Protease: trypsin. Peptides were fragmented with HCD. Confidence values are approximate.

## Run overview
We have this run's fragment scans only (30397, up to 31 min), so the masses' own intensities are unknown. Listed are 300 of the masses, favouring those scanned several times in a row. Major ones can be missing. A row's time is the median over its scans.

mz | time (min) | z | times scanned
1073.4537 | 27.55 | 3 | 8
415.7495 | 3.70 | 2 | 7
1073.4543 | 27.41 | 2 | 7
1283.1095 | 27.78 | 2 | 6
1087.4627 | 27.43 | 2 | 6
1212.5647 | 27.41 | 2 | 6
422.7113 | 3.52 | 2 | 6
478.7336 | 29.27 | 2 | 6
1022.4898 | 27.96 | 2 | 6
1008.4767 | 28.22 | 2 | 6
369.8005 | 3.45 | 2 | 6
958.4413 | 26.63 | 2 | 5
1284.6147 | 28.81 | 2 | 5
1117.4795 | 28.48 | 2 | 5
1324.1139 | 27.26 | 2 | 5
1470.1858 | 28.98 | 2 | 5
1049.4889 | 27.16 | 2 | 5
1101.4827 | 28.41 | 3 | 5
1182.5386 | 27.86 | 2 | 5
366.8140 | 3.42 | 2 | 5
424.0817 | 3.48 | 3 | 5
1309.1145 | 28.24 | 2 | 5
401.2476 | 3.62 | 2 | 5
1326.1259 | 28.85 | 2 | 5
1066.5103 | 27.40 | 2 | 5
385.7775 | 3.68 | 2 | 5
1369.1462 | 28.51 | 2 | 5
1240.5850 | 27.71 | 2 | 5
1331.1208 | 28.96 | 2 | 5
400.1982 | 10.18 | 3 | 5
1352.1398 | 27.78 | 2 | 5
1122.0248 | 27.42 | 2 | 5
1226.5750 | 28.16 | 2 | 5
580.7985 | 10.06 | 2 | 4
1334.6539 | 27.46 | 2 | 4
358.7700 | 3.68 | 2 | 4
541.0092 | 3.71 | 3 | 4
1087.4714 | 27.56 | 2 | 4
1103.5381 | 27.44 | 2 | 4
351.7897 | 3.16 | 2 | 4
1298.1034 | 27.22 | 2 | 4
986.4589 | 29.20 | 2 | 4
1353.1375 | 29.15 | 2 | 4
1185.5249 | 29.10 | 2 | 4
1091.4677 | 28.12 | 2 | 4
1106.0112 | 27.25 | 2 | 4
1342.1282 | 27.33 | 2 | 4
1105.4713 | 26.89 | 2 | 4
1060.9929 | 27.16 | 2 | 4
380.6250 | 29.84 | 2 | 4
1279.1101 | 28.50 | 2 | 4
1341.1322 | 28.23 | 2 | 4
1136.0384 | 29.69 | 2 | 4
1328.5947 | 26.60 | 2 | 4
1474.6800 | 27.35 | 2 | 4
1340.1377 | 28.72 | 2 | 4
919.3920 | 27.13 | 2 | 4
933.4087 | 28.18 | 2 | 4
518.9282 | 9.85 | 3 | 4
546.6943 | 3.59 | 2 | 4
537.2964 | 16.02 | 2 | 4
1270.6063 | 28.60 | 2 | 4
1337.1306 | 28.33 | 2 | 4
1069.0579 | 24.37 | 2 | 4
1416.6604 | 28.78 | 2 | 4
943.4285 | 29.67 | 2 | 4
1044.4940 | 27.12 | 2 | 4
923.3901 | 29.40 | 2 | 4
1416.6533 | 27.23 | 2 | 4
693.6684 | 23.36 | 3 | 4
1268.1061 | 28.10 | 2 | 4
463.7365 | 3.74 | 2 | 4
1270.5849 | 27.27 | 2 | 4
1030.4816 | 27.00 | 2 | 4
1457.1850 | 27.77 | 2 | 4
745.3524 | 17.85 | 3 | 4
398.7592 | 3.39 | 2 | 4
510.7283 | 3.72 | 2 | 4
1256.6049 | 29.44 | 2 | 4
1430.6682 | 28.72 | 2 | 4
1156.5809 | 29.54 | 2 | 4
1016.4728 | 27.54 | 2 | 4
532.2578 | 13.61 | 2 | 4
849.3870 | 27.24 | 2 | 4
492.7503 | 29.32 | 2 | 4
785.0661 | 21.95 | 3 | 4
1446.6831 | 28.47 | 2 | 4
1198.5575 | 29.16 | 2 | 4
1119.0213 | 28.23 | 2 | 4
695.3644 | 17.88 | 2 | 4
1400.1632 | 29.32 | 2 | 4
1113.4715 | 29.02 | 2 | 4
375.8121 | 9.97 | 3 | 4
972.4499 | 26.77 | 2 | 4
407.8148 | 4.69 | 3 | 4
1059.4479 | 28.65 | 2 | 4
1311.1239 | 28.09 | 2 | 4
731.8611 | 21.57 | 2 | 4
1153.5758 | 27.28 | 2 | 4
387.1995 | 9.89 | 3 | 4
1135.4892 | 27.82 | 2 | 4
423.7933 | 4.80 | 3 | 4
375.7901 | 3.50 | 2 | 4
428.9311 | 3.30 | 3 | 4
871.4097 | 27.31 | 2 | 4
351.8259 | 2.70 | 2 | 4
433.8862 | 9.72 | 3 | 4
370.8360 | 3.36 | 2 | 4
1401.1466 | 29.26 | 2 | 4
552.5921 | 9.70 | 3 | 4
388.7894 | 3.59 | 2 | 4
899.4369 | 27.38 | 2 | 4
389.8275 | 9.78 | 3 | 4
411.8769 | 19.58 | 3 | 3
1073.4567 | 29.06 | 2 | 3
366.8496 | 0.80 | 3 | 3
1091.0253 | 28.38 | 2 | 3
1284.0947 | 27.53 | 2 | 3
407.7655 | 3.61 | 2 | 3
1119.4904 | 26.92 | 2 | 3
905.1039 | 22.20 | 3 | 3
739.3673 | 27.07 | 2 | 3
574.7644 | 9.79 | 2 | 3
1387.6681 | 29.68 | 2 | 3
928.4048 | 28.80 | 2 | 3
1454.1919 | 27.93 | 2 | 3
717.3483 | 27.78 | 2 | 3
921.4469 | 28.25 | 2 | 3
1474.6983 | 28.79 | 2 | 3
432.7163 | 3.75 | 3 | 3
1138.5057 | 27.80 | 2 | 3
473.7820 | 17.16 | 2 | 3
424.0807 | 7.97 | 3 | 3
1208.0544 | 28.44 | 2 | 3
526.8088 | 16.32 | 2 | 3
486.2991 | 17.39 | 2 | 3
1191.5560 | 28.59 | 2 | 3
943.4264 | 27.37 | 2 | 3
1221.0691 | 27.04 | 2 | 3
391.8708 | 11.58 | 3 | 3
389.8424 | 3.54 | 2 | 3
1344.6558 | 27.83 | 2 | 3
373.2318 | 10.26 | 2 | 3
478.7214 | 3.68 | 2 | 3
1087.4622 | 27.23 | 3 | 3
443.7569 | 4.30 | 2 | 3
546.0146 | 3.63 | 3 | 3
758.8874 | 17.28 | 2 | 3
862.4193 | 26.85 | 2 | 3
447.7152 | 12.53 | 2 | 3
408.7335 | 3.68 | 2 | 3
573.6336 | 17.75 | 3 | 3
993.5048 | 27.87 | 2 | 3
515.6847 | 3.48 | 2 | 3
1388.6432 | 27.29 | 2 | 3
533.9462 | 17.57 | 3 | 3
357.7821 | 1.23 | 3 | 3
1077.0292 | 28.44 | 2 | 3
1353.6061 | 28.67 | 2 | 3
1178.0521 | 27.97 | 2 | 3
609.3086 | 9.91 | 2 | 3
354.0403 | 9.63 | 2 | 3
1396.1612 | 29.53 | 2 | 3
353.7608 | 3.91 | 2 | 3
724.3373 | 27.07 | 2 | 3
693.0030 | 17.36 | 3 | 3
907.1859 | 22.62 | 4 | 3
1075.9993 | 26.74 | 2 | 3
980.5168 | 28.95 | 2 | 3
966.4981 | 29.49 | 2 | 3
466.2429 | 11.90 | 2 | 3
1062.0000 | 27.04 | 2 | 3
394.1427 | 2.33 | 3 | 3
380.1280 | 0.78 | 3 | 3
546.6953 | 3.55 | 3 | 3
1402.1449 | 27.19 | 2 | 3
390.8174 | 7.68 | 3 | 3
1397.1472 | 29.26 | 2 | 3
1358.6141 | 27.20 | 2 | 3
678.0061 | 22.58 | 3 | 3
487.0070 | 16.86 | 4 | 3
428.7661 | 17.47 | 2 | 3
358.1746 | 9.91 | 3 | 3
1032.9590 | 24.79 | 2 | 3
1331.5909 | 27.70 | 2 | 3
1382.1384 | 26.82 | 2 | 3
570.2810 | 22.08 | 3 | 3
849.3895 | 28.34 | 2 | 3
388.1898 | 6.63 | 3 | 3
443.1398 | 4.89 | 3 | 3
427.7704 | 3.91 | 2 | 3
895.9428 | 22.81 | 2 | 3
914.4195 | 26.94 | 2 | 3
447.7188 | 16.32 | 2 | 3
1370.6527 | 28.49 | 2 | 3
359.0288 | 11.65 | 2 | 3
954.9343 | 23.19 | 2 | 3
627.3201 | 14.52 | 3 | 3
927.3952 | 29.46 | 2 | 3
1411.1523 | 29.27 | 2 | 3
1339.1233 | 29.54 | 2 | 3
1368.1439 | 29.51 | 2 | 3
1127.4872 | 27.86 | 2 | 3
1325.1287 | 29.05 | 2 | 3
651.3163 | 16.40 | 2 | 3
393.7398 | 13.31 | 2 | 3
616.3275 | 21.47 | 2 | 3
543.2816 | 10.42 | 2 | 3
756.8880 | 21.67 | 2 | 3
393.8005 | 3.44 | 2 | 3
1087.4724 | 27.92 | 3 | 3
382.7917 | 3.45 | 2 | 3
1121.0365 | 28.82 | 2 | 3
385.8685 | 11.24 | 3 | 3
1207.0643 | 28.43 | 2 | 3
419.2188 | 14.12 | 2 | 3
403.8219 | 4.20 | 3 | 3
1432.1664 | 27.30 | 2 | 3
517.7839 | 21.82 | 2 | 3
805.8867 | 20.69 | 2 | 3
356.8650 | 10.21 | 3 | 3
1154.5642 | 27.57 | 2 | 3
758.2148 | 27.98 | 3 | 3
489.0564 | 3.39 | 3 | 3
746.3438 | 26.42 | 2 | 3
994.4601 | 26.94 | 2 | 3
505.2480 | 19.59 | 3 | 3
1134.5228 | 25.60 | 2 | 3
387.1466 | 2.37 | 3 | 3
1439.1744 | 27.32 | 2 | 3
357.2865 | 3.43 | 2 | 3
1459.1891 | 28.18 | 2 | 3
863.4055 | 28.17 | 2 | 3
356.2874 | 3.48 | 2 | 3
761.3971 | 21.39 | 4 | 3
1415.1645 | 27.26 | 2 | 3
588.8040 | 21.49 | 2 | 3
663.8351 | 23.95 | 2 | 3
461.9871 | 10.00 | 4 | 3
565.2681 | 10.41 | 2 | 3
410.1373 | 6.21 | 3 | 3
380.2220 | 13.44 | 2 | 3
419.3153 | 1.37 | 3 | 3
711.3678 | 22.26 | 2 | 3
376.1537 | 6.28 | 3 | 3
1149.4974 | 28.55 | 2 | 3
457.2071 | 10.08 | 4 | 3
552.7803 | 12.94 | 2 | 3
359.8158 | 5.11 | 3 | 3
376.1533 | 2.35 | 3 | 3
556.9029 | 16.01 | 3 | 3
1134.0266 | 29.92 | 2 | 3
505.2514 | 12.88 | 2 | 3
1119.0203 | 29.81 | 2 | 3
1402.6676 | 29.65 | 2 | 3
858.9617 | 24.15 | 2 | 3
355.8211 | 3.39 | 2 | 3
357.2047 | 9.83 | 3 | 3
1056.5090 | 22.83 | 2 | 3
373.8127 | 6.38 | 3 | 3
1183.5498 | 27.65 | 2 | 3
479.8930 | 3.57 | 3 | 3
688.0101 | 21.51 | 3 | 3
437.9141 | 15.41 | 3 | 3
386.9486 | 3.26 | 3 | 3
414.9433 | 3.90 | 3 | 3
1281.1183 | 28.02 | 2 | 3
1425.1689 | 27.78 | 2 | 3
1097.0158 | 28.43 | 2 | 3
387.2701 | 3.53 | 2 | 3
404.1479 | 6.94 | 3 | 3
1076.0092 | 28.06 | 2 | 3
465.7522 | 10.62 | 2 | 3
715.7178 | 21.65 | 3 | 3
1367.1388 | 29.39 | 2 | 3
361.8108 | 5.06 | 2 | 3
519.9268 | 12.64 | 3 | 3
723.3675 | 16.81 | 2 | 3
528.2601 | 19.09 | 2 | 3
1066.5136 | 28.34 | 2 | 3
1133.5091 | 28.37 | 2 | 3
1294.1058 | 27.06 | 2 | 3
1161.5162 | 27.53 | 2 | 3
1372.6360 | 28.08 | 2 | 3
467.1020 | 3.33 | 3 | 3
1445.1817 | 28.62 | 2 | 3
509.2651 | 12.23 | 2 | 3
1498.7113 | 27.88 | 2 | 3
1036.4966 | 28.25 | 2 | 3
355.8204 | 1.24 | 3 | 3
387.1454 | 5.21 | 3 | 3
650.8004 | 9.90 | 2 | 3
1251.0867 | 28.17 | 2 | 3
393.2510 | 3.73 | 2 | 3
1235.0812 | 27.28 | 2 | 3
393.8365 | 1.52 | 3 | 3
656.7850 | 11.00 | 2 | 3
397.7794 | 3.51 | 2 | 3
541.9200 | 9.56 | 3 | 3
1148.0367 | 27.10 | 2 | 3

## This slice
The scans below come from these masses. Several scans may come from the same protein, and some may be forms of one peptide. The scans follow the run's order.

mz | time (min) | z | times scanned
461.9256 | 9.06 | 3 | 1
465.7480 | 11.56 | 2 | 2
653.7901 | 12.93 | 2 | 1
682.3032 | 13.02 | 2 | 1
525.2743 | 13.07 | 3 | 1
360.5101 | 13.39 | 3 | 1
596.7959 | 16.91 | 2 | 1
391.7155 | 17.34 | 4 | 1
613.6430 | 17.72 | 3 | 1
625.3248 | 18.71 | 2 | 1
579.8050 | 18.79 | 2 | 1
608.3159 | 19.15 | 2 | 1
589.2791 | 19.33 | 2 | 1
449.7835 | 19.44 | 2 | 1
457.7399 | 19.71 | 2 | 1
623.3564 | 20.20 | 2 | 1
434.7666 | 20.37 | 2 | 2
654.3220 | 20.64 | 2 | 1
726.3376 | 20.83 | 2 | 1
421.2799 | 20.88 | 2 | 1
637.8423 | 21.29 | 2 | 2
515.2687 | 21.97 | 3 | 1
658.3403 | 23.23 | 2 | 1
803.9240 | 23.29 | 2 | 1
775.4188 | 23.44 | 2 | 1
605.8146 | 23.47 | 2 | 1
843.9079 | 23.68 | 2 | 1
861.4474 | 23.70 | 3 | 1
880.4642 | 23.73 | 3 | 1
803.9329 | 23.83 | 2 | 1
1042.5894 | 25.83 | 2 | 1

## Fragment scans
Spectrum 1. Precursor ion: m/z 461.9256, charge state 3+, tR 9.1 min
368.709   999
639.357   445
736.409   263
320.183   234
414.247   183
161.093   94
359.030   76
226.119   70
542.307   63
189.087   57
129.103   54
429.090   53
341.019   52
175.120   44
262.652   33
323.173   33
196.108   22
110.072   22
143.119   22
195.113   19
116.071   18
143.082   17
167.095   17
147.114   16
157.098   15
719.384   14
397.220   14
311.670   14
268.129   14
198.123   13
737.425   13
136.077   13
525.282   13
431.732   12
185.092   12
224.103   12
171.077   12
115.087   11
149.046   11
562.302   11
Fragment assignments: no ion series assigned
ID: no peptide assigned

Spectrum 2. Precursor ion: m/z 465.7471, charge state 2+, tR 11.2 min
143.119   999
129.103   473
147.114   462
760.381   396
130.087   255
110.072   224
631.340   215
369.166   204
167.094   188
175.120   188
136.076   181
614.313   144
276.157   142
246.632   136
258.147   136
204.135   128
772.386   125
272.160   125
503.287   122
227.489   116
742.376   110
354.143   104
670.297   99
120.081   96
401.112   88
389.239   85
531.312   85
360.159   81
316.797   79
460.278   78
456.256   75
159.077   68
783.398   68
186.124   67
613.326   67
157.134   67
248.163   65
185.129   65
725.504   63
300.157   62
Fragment assignments:
ion	m/z
y1 +K	147.114
y2 +E	276.157
y3 +L	389.239
y4 +N	503.287
y5 +Q	631.340
y6 +E	760.381
b2 +(+57.02)-IE	300.157
y1-H2O	129.103
y1-NH3	130.087
y2-H2O	258.147
y5-H2O	613.326
y5-NH3	614.313
y6-H2O	742.376
a1	143.119
a2	272.160
ID: (+57.02)-IEQNLEK
Confidence: good

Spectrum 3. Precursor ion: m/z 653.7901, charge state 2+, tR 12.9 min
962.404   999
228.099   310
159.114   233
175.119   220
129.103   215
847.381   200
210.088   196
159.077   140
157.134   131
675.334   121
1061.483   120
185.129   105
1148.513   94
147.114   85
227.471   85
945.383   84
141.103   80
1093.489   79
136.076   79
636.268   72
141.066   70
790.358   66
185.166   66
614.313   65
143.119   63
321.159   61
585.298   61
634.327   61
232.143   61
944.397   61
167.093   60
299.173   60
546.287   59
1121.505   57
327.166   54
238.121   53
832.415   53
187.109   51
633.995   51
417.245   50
Fragment assignments:
ion	m/z
y1 +R	175.119
y3 +LE	417.245
y4 +E	546.287
y5 +E	675.334
y6 +D	790.358
y7 +G	847.381
y8 +D	962.404
y9 +V	1061.483
y10 +S	1148.513
b2 +GT	159.077
y8-H2O	944.397
y8-NH3	945.383
b2-H2O	141.066
b3-H2O	228.099
b4-H2O	327.166
internal SV-CO	159.114
internal SV	187.109
ID: GTSVDGDEELER
Confidence: firm

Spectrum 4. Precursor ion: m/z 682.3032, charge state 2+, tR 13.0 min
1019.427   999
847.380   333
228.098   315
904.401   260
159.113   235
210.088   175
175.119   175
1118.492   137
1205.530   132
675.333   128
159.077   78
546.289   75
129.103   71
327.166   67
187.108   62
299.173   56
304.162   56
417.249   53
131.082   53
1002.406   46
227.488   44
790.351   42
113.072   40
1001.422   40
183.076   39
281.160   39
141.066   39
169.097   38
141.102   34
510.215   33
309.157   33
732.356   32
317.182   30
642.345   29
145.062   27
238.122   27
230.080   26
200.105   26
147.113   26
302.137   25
Fragment assignments:
ion	m/z
y1 +R	175.119
y2 +E	304.162
y3 +L	417.249
y4 +E	546.289
y5 +E	675.333
y6 +D(+57.02)	847.380
y7 +G	904.401
y8 +D	1019.427
y8(2+)	510.215
y9 +V	1118.492
y10 +S	1205.530
b2 +GT	159.077
y8-H2O	1001.422
y8-NH3	1002.406
b2-H2O	141.066
b3-H2O	228.098
b4-H2O	327.166
a2	131.082
internal SV-CO	159.113
internal SV-H2O	169.097
internal SV	187.108
internal SVD	302.137
ID: GTSVDGD(+57.02)EELER
Confidence: speculative
Other contenders: GTSVD(+57.02)GDEELER [speculative]; GTSVDGDE(+57.02)ELER [speculative]

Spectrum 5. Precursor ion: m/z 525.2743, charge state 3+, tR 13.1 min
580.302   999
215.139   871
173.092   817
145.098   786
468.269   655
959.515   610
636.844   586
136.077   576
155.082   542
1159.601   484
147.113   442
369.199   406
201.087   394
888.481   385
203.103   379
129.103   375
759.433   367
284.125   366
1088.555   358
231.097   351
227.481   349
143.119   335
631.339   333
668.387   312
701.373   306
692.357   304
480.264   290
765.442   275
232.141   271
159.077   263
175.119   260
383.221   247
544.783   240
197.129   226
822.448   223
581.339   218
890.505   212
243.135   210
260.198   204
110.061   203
Fragment assignments:
ion	m/z
y1 +K	147.113
y2 +L	260.198
y5 +ENQ	631.339
y6 +K	759.433
y7 +E	888.481
y8 +A	959.515
y8(2+)	480.264
y9 +E	1088.555
y9(2+)	544.783
y10 +A	1159.601
y10(2+)	580.302
y11(2+) +I	636.844
y12(2+) +E	701.373
b2 +AT	173.092
y1-H2O	129.103
y12-H2O(2+)	692.357
b2-H2O	155.082
b3-H2O	284.125
a2	145.098
internal AE	201.087
internal TE-CO	203.103
internal EI-CO	215.139
internal TE	231.097
internal EI	243.135
ID: ATEIAEAEKENQLK
Confidence: firm

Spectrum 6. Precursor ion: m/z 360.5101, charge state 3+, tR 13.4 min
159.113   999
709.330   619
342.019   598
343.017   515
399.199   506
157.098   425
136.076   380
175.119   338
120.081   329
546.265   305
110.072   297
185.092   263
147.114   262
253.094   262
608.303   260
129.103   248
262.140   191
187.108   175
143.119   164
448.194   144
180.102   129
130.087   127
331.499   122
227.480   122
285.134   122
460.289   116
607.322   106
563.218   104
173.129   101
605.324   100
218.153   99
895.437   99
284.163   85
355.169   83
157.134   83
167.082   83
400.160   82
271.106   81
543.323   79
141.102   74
Fragment assignments:
ion	m/z
y1 +K	147.114
y2 +D	262.140
y3 +H	399.199
y4 +F	546.265
y5 +Y	709.330
y5(2+)	355.169
y7 +SV	895.437
y8(3+) +P	331.499
b2 +SP	185.092
y1-H2O	129.103
y1-NH3	130.087
b2-H2O	167.082
a2	157.098
internal SV-CO	159.113
internal SV	187.108
internal HD	253.094
internal PSV	284.163
internal FH	285.134
internal FHD	400.160
immonium H	110.072
immonium F	120.081
immonium Y	136.076
ID: SPSVYFHDK
Confidence: firm

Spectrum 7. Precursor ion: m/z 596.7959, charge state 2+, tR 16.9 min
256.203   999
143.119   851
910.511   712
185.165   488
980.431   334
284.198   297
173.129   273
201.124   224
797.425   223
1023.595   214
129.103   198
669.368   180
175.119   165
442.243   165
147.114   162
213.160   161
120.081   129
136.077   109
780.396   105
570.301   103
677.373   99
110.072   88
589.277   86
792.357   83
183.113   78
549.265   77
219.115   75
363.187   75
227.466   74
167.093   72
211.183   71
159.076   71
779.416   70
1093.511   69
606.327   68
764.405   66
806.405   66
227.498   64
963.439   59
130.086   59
Fragment assignments:
ion	m/z
y1 +K	147.114
y3 +TD	363.187
y4 +W	549.265
y6 +NE	792.357
y8 +ST	980.431
y9 +L	1093.511
b2 +VL	213.160
y1-H2O	129.103
y1-NH3	130.086
a2	185.165
ID: VLSTNEWTDK
Confidence: firm

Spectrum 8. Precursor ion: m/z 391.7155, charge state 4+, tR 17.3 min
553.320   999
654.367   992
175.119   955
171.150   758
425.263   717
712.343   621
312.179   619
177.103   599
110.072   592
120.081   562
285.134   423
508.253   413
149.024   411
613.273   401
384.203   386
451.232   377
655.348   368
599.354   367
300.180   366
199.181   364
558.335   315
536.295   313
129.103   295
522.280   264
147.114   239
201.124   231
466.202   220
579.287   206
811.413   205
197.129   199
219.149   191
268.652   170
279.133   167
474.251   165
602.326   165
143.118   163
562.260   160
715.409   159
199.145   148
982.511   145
Fragment assignments:
ion	m/z
y1 +R	175.119
y2 +H	312.179
y3 +I	425.263
y4 +Q	553.320
y5 +T	654.367
y8 +DNV	982.511
b2 +VV	199.145
b7	811.413
y4-NH3	536.295
y4-NH3(2+)	268.652
a2	171.150
internal VT	201.124
internal FH	285.134
internal VFH	384.203
immonium H	110.072
immonium F	120.081
ID: VVFHVDNVTQIHR
Confidence: firm

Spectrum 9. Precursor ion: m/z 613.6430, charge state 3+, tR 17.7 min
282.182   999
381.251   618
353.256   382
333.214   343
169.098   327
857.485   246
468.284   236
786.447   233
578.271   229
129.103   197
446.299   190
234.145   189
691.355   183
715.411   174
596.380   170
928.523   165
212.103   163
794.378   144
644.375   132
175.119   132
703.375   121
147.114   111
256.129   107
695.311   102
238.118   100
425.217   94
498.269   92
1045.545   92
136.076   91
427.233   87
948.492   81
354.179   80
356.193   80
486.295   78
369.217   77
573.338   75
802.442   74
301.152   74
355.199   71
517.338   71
Fragment assignments:
ion	m/z
y1 +R	175.119
y5	578.271
y6 +I	691.355
y9 +SAV	948.492
y10 +P	1045.545
b7	695.311
b8 +V	794.378
ID: VHTANDGVPSAVIGVC(+57.02)SR
Confidence: good

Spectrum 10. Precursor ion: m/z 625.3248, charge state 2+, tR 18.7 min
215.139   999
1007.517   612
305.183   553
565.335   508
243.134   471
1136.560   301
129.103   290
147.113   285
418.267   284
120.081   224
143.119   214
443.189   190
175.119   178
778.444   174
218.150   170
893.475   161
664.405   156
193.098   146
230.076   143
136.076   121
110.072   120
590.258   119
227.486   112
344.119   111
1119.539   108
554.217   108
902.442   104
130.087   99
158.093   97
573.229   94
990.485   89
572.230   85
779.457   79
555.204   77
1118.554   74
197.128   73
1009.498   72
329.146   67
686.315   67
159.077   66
Fragment assignments:
ion	m/z
y1 +K	147.113
y2 +A	218.150
y3 +S	305.183
y4 +I	418.267
y5 +F	565.335
y6 +V	664.405
y7 +N	778.444
y8 +D	893.475
y9 +N	1007.517
y10 +E	1136.560
b2 +IE	243.134
y1-H2O	129.103
y1-NH3	130.087
y9-NH3	990.485
y10-H2O	1118.554
y10-NH3	1119.539
a2	215.139
internal SA	159.077
internal ND	230.076
internal DNV	329.146
internal NDN	344.119
internal NDNV	443.189
immonium F	120.081
ID: IENDNVFISAK
Confidence: firm

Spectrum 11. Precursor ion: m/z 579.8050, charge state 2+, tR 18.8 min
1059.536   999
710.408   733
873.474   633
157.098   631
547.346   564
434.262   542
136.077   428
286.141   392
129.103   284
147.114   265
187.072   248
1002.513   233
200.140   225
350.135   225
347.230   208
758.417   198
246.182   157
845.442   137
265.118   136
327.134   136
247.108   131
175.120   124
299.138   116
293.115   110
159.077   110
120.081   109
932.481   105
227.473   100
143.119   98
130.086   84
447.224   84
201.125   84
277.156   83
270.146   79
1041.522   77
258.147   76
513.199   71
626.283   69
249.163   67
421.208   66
Fragment assignments:
ion	m/z
y1 +K	147.114
y2 +V	246.182
y3 +T	347.230
y4 +S	434.262
y5 +L	547.346
y6 +Y	710.408
y7 +Y	873.474
y8 +E	1002.513
y9 +G	1059.536
b2 +VG	157.098
b3 +E	286.141
y1-NH3	130.086
y9-H2O	1041.522
a2	129.103
a3	258.147
internal GE-CO	159.077
internal GE	187.072
internal LS	201.125
internal YL-CO	249.163
internal EY-CO	265.118
internal YL	277.156
internal EY	293.115
internal YY-CO	299.138
internal YY	327.134
internal GEY	350.135
internal GEYY	513.199
immonium Y	136.077
ID: VGEYYLSTVK
Confidence: firm

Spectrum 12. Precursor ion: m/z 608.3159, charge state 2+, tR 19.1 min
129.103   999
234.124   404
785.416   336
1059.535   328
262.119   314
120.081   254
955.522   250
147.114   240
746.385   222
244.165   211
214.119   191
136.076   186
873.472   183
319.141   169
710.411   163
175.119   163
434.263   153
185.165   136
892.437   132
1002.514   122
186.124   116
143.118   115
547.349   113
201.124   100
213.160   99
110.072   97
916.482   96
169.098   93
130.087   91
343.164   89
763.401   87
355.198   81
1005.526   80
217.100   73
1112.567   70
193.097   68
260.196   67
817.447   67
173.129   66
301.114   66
Relative to scan 11, this peptide measures about 57.02 Da heavier. Recurring here: that scan's y1, y4, y5, y6, y7, y8 and y9. Moved by the same mass: that scan's b2 to 214.119, b3 to 343.164.
Fragment assignments:
ion	m/z
y1 +K	147.114
y4 +STV	434.263
y5 +L	547.349
y6 +Y	710.411
y7 +Y	873.472
y8 +E	1002.514
y9 +G	1059.535
b2 +(+57.02)-VG	214.119
b3 +E	343.164
y1-NH3	130.087
a1	129.103
a2	186.124
internal LS-CO	173.129
internal LS	201.124
immonium Y	136.076
ID: (+57.02)-VGEYYLSTVK
Confidence: good

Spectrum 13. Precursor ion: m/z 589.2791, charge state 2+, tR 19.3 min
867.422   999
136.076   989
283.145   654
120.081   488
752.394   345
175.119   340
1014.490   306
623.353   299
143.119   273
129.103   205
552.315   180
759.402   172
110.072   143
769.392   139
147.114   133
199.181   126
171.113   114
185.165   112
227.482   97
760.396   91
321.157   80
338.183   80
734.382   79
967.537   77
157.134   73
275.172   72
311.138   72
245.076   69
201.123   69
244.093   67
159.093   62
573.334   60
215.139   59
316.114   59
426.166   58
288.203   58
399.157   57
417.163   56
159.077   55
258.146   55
Fragment assignments:
ion	m/z
y1 +R	175.119
y2 +Y	338.183
y4 +TI	552.315
y5 +A	623.353
y6 +E	752.394
y7 +D	867.422
y8 +F	1014.490
b2 +YF	311.138
b3 +D	426.166
y2-NH3	321.157
y6-H2O	734.382
a2	283.145
internal TI	215.139
internal DE	245.076
internal DEA	316.114
internal DEAT	417.163
immonium F	120.081
immonium Y	136.076
ID: YFDEATIYR
Confidence: firm

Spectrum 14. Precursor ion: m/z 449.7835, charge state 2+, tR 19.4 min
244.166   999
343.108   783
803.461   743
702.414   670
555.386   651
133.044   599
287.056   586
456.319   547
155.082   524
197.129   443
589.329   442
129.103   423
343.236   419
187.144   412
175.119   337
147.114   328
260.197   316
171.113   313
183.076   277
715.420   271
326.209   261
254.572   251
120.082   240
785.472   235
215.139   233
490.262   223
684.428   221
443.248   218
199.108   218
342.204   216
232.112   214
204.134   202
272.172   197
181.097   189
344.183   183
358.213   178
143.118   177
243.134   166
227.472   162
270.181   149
Fragment assignments:
ion	m/z
y1 +K	147.114
y2 +P	244.166
y3 +V	343.236
y5 +LV	555.386
y6 +E	684.428
y7 +T	785.472
b2 +LT	215.139
b3 +E	344.183
y1-H2O	129.103
y3-NH3	326.209
b2-H2O	197.129
a2	187.144
internal ELV	342.204
internal TELV	443.248
ID: LTELVVPK
Confidence: firm

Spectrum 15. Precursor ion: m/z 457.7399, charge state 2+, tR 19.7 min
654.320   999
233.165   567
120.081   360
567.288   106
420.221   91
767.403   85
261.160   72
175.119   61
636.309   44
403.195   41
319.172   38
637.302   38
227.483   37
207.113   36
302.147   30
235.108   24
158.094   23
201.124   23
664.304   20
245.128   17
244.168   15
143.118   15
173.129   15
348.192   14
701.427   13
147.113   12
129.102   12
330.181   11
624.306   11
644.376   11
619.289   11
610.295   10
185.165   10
Fragment assignments:
ion	m/z
y1 +R	175.119
y3 +GS	319.172
y4 +T	420.221
y5 +F	567.288
y6 +S	654.320
y7 +I	767.403
b2 +FI	261.160
b3 +S	348.192
y1-NH3	158.094
y2-NH3	245.128
y3-NH3	302.147
y4-NH3	403.195
y6-H2O	636.309
b3-H2O	330.181
a2	233.165
internal IS-CO	173.129
internal IS	201.124
internal SF-CO	207.113
internal SF	235.108
immonium F	120.081
ID: FISFTGSR
Confidence: firm

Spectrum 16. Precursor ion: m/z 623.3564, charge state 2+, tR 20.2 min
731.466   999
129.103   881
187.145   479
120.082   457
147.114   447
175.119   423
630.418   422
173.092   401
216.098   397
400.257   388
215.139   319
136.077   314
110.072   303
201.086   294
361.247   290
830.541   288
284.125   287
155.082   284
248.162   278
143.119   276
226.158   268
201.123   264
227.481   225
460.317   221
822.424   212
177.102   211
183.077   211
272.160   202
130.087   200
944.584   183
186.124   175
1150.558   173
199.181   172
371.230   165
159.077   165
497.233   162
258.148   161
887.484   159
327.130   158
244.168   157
Fragment assignments:
ion	m/z
y1 +K	147.114
y2 +T	248.162
y3 +L	361.247
y4 +V	460.317
y6 +GI	630.418
y7 +T	731.466
y8 +V	830.541
y9 +N	944.584
b2 +EA	201.086
y1-H2O	129.103
y1-NH3	130.087
b2-H2O	183.077
b3-H2O	284.125
b5-H2O	497.233
a2	173.092
internal VTG	258.148
internal TGI	272.160
internal VTGI	371.230
ID: EATNVTGIVLTK
Confidence: firm

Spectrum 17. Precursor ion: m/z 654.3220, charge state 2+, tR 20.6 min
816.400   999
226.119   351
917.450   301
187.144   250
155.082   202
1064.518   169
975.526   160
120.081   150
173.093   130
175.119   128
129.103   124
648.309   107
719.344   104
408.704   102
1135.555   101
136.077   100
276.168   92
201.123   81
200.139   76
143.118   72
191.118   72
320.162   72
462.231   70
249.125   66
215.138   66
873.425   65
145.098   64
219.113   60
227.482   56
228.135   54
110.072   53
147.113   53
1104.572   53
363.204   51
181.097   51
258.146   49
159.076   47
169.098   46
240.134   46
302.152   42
Fragment assignments:
ion	m/z
y1 +R	175.119
y2 +T	276.168
y4 +GE	462.231
y5 +W	648.309
y6 +A	719.344
y7 +P	816.400
y7(2+)	408.704
y8 +T	917.450
y9 +F	1064.518
y10 +A	1135.555
b2 +AT	173.093
b2-H2O	155.082
b3-H2O	226.119
a2	145.098
internal PA	169.098
internal AF-CO	191.118
internal AF	219.113
internal FT	249.125
internal TAF-H2O	302.152
internal TAF	320.162
immonium F	120.081
ID: ATAFTPAWGETR
Confidence: firm

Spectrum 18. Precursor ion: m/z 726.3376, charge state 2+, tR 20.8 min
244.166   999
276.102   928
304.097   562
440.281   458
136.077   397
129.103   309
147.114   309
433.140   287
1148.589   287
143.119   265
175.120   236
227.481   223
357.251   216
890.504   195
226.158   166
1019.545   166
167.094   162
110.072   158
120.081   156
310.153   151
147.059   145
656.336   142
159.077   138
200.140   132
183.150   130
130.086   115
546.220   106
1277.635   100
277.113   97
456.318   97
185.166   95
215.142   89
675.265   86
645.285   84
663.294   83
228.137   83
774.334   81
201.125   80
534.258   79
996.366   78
Fragment assignments:
ion	m/z
y1 +K	147.114
y2 +P	244.166
y3 +L	357.251
y4 +V	456.318
y8	890.504
y9 +E	1019.545
y10 +E	1148.589
y11 +E	1277.635
b2 +(+43.01)-ME	304.097
b3 +E	433.140
b8	996.366
y1-H2O	129.103
y1-NH3	130.086
y2-H2O	226.158
a1	147.059
a2	276.102
internal GT	159.077
immonium F	120.081
ID: (+43.01)-MEEEGTFEVLPK
Confidence: good

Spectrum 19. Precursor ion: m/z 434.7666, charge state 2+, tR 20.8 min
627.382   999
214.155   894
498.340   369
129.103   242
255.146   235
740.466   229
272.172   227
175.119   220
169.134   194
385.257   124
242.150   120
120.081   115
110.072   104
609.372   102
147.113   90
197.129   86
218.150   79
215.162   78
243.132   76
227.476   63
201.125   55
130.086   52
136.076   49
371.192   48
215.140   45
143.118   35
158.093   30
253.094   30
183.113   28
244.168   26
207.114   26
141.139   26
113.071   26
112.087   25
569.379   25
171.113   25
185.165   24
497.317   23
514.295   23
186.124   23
Fragment assignments:
ion	m/z
y1 +R	175.119
y2 +P	272.172
y3 +L	385.257
y4 +I	498.340
y5 +E	627.382
y6 +L	740.466
b2 +QL	242.150
b3 +E	371.192
y1-NH3	158.093
y2-NH3	255.146
y5-H2O	609.372
a2	214.155
internal LE-CO	215.140
internal LE	243.132
immonium R-NH3	112.087
ID: QLEILPR
Confidence: firm

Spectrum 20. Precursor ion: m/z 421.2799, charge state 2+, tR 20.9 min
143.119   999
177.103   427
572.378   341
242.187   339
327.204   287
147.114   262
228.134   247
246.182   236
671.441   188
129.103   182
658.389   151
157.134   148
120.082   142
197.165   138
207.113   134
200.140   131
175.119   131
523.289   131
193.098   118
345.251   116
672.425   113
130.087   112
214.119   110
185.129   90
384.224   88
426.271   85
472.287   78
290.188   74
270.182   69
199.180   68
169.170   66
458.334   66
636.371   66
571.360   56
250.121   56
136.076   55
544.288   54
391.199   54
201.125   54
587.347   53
Fragment assignments:
ion	m/z
y1 +K	147.114
y2 +V	246.182
y3 +V	345.251
y4 +I	458.334
y5 +N	572.378
y6 +V	671.441
b2 +(+57.02)-LV	270.182
b3 +N	384.224
y1-H2O	129.103
y1-NH3	130.087
a1	143.119
a2	242.187
internal NI-CO	200.140
internal VN	214.119
internal NI	228.134
internal VNI	327.204
internal VNIV	426.271
ID: (+57.02)-LVNIVVK
Confidence: good

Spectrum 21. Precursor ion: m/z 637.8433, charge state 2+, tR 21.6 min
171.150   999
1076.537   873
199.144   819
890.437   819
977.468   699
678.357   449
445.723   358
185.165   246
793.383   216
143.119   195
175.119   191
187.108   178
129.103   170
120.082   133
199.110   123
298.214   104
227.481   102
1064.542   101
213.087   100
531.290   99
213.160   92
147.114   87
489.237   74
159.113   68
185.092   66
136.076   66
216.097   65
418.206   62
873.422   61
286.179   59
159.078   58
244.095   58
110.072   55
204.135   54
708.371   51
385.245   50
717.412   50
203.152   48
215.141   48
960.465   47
Fragment assignments:
ion	m/z
y1 +R	175.119
y3 +NE	418.206
y4 +I	531.290
y5 +F	678.357
y6 +D	793.383
y7 +P	890.437
y7(2+)	445.723
y8 +S	977.468
y8(2+)	489.237
y9 +V	1076.537
b2 +VV	199.144
b3 +V	298.214
b4 +S	385.245
a2	171.150
internal VS-CO	159.113
internal SP	185.092
internal VS	187.108
internal PD	213.087
internal NE-CO	216.097
internal NE	244.095
internal VVS	286.179
immonium F	120.082
ID: VVVSPDFINER
Confidence: firm

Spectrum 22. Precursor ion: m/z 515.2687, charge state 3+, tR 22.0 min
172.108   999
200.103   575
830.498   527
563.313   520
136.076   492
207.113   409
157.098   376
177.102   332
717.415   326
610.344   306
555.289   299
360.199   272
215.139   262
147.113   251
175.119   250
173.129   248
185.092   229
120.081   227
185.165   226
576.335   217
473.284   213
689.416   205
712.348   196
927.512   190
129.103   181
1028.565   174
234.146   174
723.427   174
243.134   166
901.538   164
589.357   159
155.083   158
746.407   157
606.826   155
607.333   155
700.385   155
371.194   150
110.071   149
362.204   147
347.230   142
Fragment assignments:
ion	m/z
y1 +R	175.119
y4 +GGA	360.199
y5 +I	473.284
y6 +H	610.344
y7 +L	723.427
y9 +GF	927.512
y10 +T	1028.565
y11(2+) +P	563.313
y12(2+) +S	606.826
a2	207.113
immonium H	110.071
immonium F	120.081
immonium Y	136.076
y12(2+)+i	607.333
ID: YAPSPTGFLHIGGAR
Confidence: firm

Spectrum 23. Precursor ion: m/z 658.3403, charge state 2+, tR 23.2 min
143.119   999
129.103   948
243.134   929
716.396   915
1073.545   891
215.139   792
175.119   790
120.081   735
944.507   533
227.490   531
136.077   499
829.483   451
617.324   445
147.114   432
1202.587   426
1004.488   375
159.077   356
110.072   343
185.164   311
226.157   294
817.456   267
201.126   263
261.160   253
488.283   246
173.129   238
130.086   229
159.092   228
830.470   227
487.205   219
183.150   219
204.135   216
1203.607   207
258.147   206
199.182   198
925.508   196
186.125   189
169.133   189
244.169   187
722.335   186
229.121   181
Fragment assignments:
ion	m/z
y1 +R	175.119
y4 +EIA	488.283
y5 +E	617.324
y6 +V	716.396
y7 +I	829.483
y8 +D	944.507
y9 +E	1073.545
y10 +E	1202.587
b2 +IE	243.134
b4 +ED	487.205
a2	215.139
ID: IEEDIVEEIAR
Confidence: firm

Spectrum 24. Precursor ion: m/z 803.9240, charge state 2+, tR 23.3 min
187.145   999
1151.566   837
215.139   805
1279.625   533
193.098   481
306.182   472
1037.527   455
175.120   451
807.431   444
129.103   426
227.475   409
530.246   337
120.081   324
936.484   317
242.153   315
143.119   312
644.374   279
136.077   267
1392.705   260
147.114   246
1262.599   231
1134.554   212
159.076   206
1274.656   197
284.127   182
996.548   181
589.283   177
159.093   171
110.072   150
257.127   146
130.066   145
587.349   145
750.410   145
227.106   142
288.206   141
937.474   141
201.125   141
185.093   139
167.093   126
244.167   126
Fragment assignments:
ion	m/z
y1 +R	175.120
y2 +I	288.206
y4 +LE(+57.02)	587.349
y5 +G	644.374
y6 +Y	807.431
y7 +E	936.484
y8 +T	1037.527
y9 +N	1151.566
y10 +Q	1279.625
y11 +L	1392.705
b2 +TL	215.139
y9-NH3	1134.554
y10-NH3	1262.599
a2	187.145
internal LQ	242.153
immonium Y	136.077
ID: TLLQNTEYGLE(+57.02)IR
Confidence: fair

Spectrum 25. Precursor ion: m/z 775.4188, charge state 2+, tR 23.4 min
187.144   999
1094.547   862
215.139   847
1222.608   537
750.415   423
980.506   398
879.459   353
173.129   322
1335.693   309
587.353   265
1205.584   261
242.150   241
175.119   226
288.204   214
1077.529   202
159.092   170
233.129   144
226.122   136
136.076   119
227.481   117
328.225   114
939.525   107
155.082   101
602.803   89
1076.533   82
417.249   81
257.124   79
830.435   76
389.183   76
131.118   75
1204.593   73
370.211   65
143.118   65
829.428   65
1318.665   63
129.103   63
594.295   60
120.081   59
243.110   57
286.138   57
Fragment assignments:
ion	m/z
y1 +R	175.119
y2 +I	288.204
y3 +E	417.249
y5 +GL	587.353
y6 +Y	750.415
y7 +E	879.459
y8 +T	980.506
y9 +N	1094.547
y10 +Q	1222.608
y11 +L	1335.693
b2 +TL	215.139
b3 +L	328.225
y9-H2O	1076.533
y9-NH3	1077.529
y10-H2O	1204.593
y10-NH3	1205.584
y10-H2O(2+)	602.803
y11-NH3	1318.665
a2	187.144
internal LQ	242.150
internal QN	243.110
immonium Y	136.076
ID: TLLQNTEYGLEIR
Confidence: firm

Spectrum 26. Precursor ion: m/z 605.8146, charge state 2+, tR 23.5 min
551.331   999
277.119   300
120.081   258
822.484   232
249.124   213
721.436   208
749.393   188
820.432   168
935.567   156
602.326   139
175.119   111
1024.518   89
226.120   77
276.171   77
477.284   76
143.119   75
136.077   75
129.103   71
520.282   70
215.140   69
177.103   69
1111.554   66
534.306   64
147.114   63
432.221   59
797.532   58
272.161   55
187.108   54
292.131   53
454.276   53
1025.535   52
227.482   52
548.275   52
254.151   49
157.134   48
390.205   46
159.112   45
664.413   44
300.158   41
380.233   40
Fragment assignments:
ion	m/z
y1 +R	175.119
y4 +GAE	432.221
y6 +GI	602.326
y7 +F	749.393
y8 +A	820.432
y10 +GF	1024.518
y11 +S	1111.554
b2 +VS	187.108
b3-H2O	226.120
a2	159.112
internal SGF	292.131
immonium F	120.081
ID: VSGFAFGIGAER
Confidence: firm

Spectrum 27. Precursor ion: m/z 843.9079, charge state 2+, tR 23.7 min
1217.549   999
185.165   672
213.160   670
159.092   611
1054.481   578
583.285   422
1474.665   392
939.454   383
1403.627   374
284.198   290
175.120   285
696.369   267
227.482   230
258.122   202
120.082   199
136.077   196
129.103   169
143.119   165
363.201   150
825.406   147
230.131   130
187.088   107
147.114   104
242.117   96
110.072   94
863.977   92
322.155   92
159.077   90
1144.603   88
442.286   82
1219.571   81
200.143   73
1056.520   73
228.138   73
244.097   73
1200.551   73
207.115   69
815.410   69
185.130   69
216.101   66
Fragment assignments:
ion	m/z
y1 +R	175.120
y3 +ST	363.201
y5 +GY	583.285
y6 +I	696.369
y7 +E	825.406
y8 +N	939.454
y9 +D	1054.481
y10 +Y	1217.549
y11 +W	1403.627
y12 +A	1474.665
b2 +VL	213.160
b3 +A	284.198
a2	185.165
internal LA	185.130
immonium Y	136.077
immonium W	159.092
ID: VLAWYDNEIGYSTR
Confidence: firm

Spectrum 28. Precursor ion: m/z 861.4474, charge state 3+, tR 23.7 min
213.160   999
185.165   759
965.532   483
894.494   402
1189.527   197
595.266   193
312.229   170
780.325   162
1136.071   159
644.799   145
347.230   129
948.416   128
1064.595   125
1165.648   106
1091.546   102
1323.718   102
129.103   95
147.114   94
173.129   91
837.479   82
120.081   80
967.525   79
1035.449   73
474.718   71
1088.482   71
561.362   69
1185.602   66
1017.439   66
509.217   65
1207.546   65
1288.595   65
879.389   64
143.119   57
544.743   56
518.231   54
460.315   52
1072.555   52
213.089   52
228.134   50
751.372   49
Fragment assignments:
ion	m/z
y1 +K	147.114
y3 +TV	347.230
y4 +I	460.315
y5 +T	561.362
y7 +FE	837.479
y8 +G	894.494
y9 +A	965.532
y10 +V	1064.595
y11 +T	1165.648
y13 +SA	1323.718
y23(2+)	1136.071
y24(2+) +V	1185.602
b2 +VI	213.160
b3 +V	312.229
b11	1091.546
y1-H2O	129.103
b16-NH3(2+)	751.372
a2	185.165
internal PD	213.089
internal VAG	228.134
immonium F	120.081
ID: VIVPDSAHGTNPASATVAGFETITVK
Confidence: good

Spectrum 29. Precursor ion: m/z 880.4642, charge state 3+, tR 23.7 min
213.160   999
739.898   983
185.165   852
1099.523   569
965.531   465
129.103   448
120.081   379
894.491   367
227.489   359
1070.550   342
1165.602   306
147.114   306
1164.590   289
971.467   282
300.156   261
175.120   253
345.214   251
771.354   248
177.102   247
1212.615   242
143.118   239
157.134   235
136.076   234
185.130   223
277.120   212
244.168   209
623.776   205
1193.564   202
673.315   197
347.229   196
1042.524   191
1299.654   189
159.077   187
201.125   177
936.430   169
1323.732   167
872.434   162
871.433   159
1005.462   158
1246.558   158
Fragment assignments:
ion	m/z
y1 +K	147.114
y3 +TV	347.229
y8	894.491
y9 +A	965.531
y13	1323.732
y23(2+)	1164.590
b2 +VI	213.160
y1-H2O	129.103
b13-NH3	1299.654
a2	185.165
immonium F	120.081
ID: VIVPD(+57.02)SAHGTNPASATVAGFETITVK
Confidence: speculative
Other contenders: VIVPDSAH(+57.02)GTNPASATVAGFETITVK [speculative]

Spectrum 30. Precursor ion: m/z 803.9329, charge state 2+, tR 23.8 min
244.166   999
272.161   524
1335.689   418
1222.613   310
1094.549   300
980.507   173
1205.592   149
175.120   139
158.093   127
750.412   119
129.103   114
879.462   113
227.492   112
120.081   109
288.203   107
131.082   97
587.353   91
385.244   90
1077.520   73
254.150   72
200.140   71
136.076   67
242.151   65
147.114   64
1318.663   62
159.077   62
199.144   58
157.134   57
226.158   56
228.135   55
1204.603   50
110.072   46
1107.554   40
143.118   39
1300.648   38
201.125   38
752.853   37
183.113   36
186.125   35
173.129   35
Relative to scan 25, this peptide measures about 57.03 Da heavier. Shared peaks include that scan's y2, y5, y6, y7, y8, y9, y10 and y11. Shifted by that mass: scan 25's b2 to 272.161, b3 to 385.244.
Fragment assignments:
ion	m/z
y1 +R	175.120
y2 +I	288.203
y5 +GLE	587.353
y6 +Y	750.412
y7 +E	879.462
y8 +T	980.507
y9 +N	1094.549
y10 +Q	1222.613
y11 +L	1335.689
b1 +(+57.02)-T	159.077
b2 +L	272.161
b3 +L	385.244
b9	1077.520
y1-NH3	158.093
y10-H2O	1204.603
y10-NH3	1205.592
y11-NH3	1318.663
b2-H2O	254.150
a1	131.082
a2	244.166
internal LQ	242.151
immonium Y	136.076
ID: (+57.02)-TLLQNTEYGLEIR
Confidence: fair

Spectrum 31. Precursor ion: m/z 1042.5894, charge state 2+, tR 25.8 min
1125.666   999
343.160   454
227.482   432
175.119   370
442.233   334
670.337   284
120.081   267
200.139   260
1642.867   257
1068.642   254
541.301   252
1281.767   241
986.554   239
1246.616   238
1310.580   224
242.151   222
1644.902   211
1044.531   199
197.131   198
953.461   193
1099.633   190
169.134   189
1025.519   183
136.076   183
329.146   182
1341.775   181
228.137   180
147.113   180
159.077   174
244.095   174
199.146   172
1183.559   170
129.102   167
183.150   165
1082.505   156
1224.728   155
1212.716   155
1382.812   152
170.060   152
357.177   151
Fragment assignments:
ion	m/z
y1 +R	175.119
y10	1125.666
y11 +V	1224.728
y12 +G	1281.767
y13 +T	1382.812
y15 +DF	1644.902
b2 +VV	199.146
internal LQD	357.177
immonium F	120.081
ID: VVLQDFTGVPVVVD(+57.02)LASLR
Confidence: speculative

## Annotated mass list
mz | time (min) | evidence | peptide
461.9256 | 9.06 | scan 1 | unknown
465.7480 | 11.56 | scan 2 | (+57.02)-IEQNLEK
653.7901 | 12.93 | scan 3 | GTSVDGDEELER
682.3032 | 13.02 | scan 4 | GTSVDGD(+57.02)EELER (only a guess)
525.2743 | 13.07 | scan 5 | ATEIAEAEKENQLK
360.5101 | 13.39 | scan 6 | SPSVYFHDK
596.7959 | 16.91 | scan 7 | VLSTNEWTDK
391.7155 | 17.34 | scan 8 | VVFHVDNVTQIHR
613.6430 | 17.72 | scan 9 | VHTANDGVPSAVIGVC(+57.02)SR
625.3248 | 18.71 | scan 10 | IENDNVFISAK
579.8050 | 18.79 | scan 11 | VGEYYLSTVK
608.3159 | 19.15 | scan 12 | (+57.02)-VGEYYLSTVK
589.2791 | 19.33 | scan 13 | YFDEATIYR
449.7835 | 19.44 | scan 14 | LTELVVPK
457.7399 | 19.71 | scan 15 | FISFTGSR
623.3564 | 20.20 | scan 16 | EATNVTGIVLTK
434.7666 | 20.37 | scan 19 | QLEILPR
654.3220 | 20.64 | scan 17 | ATAFTPAWGETR
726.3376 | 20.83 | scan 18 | (+43.01)-MEEEGTFEVLPK
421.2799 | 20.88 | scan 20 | (+57.02)-LVNIVVK
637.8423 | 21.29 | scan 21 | VVVSPDFINER
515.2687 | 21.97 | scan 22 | YAPSPTGFLHIGGAR
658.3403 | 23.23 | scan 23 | IEEDIVEEIAR
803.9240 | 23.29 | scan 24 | TLLQNTEYGLE(+57.02)IR (uncertain)
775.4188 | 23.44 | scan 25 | TLLQNTEYGLEIR
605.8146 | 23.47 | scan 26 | VSGFAFGIGAER
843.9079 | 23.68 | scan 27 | VLAWYDNEIGYSTR
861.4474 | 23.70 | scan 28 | VIVPDSAHGTNPASATVAGFETITVK
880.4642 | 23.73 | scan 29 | VIVPD(+57.02)SAHGTNPASATVAGFETITVK (only a guess)
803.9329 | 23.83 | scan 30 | (+57.02)-TLLQNTEYGLEIR (uncertain)
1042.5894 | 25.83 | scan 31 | VVLQDFTGVPVVVD(+57.02)LASLR (only a guess)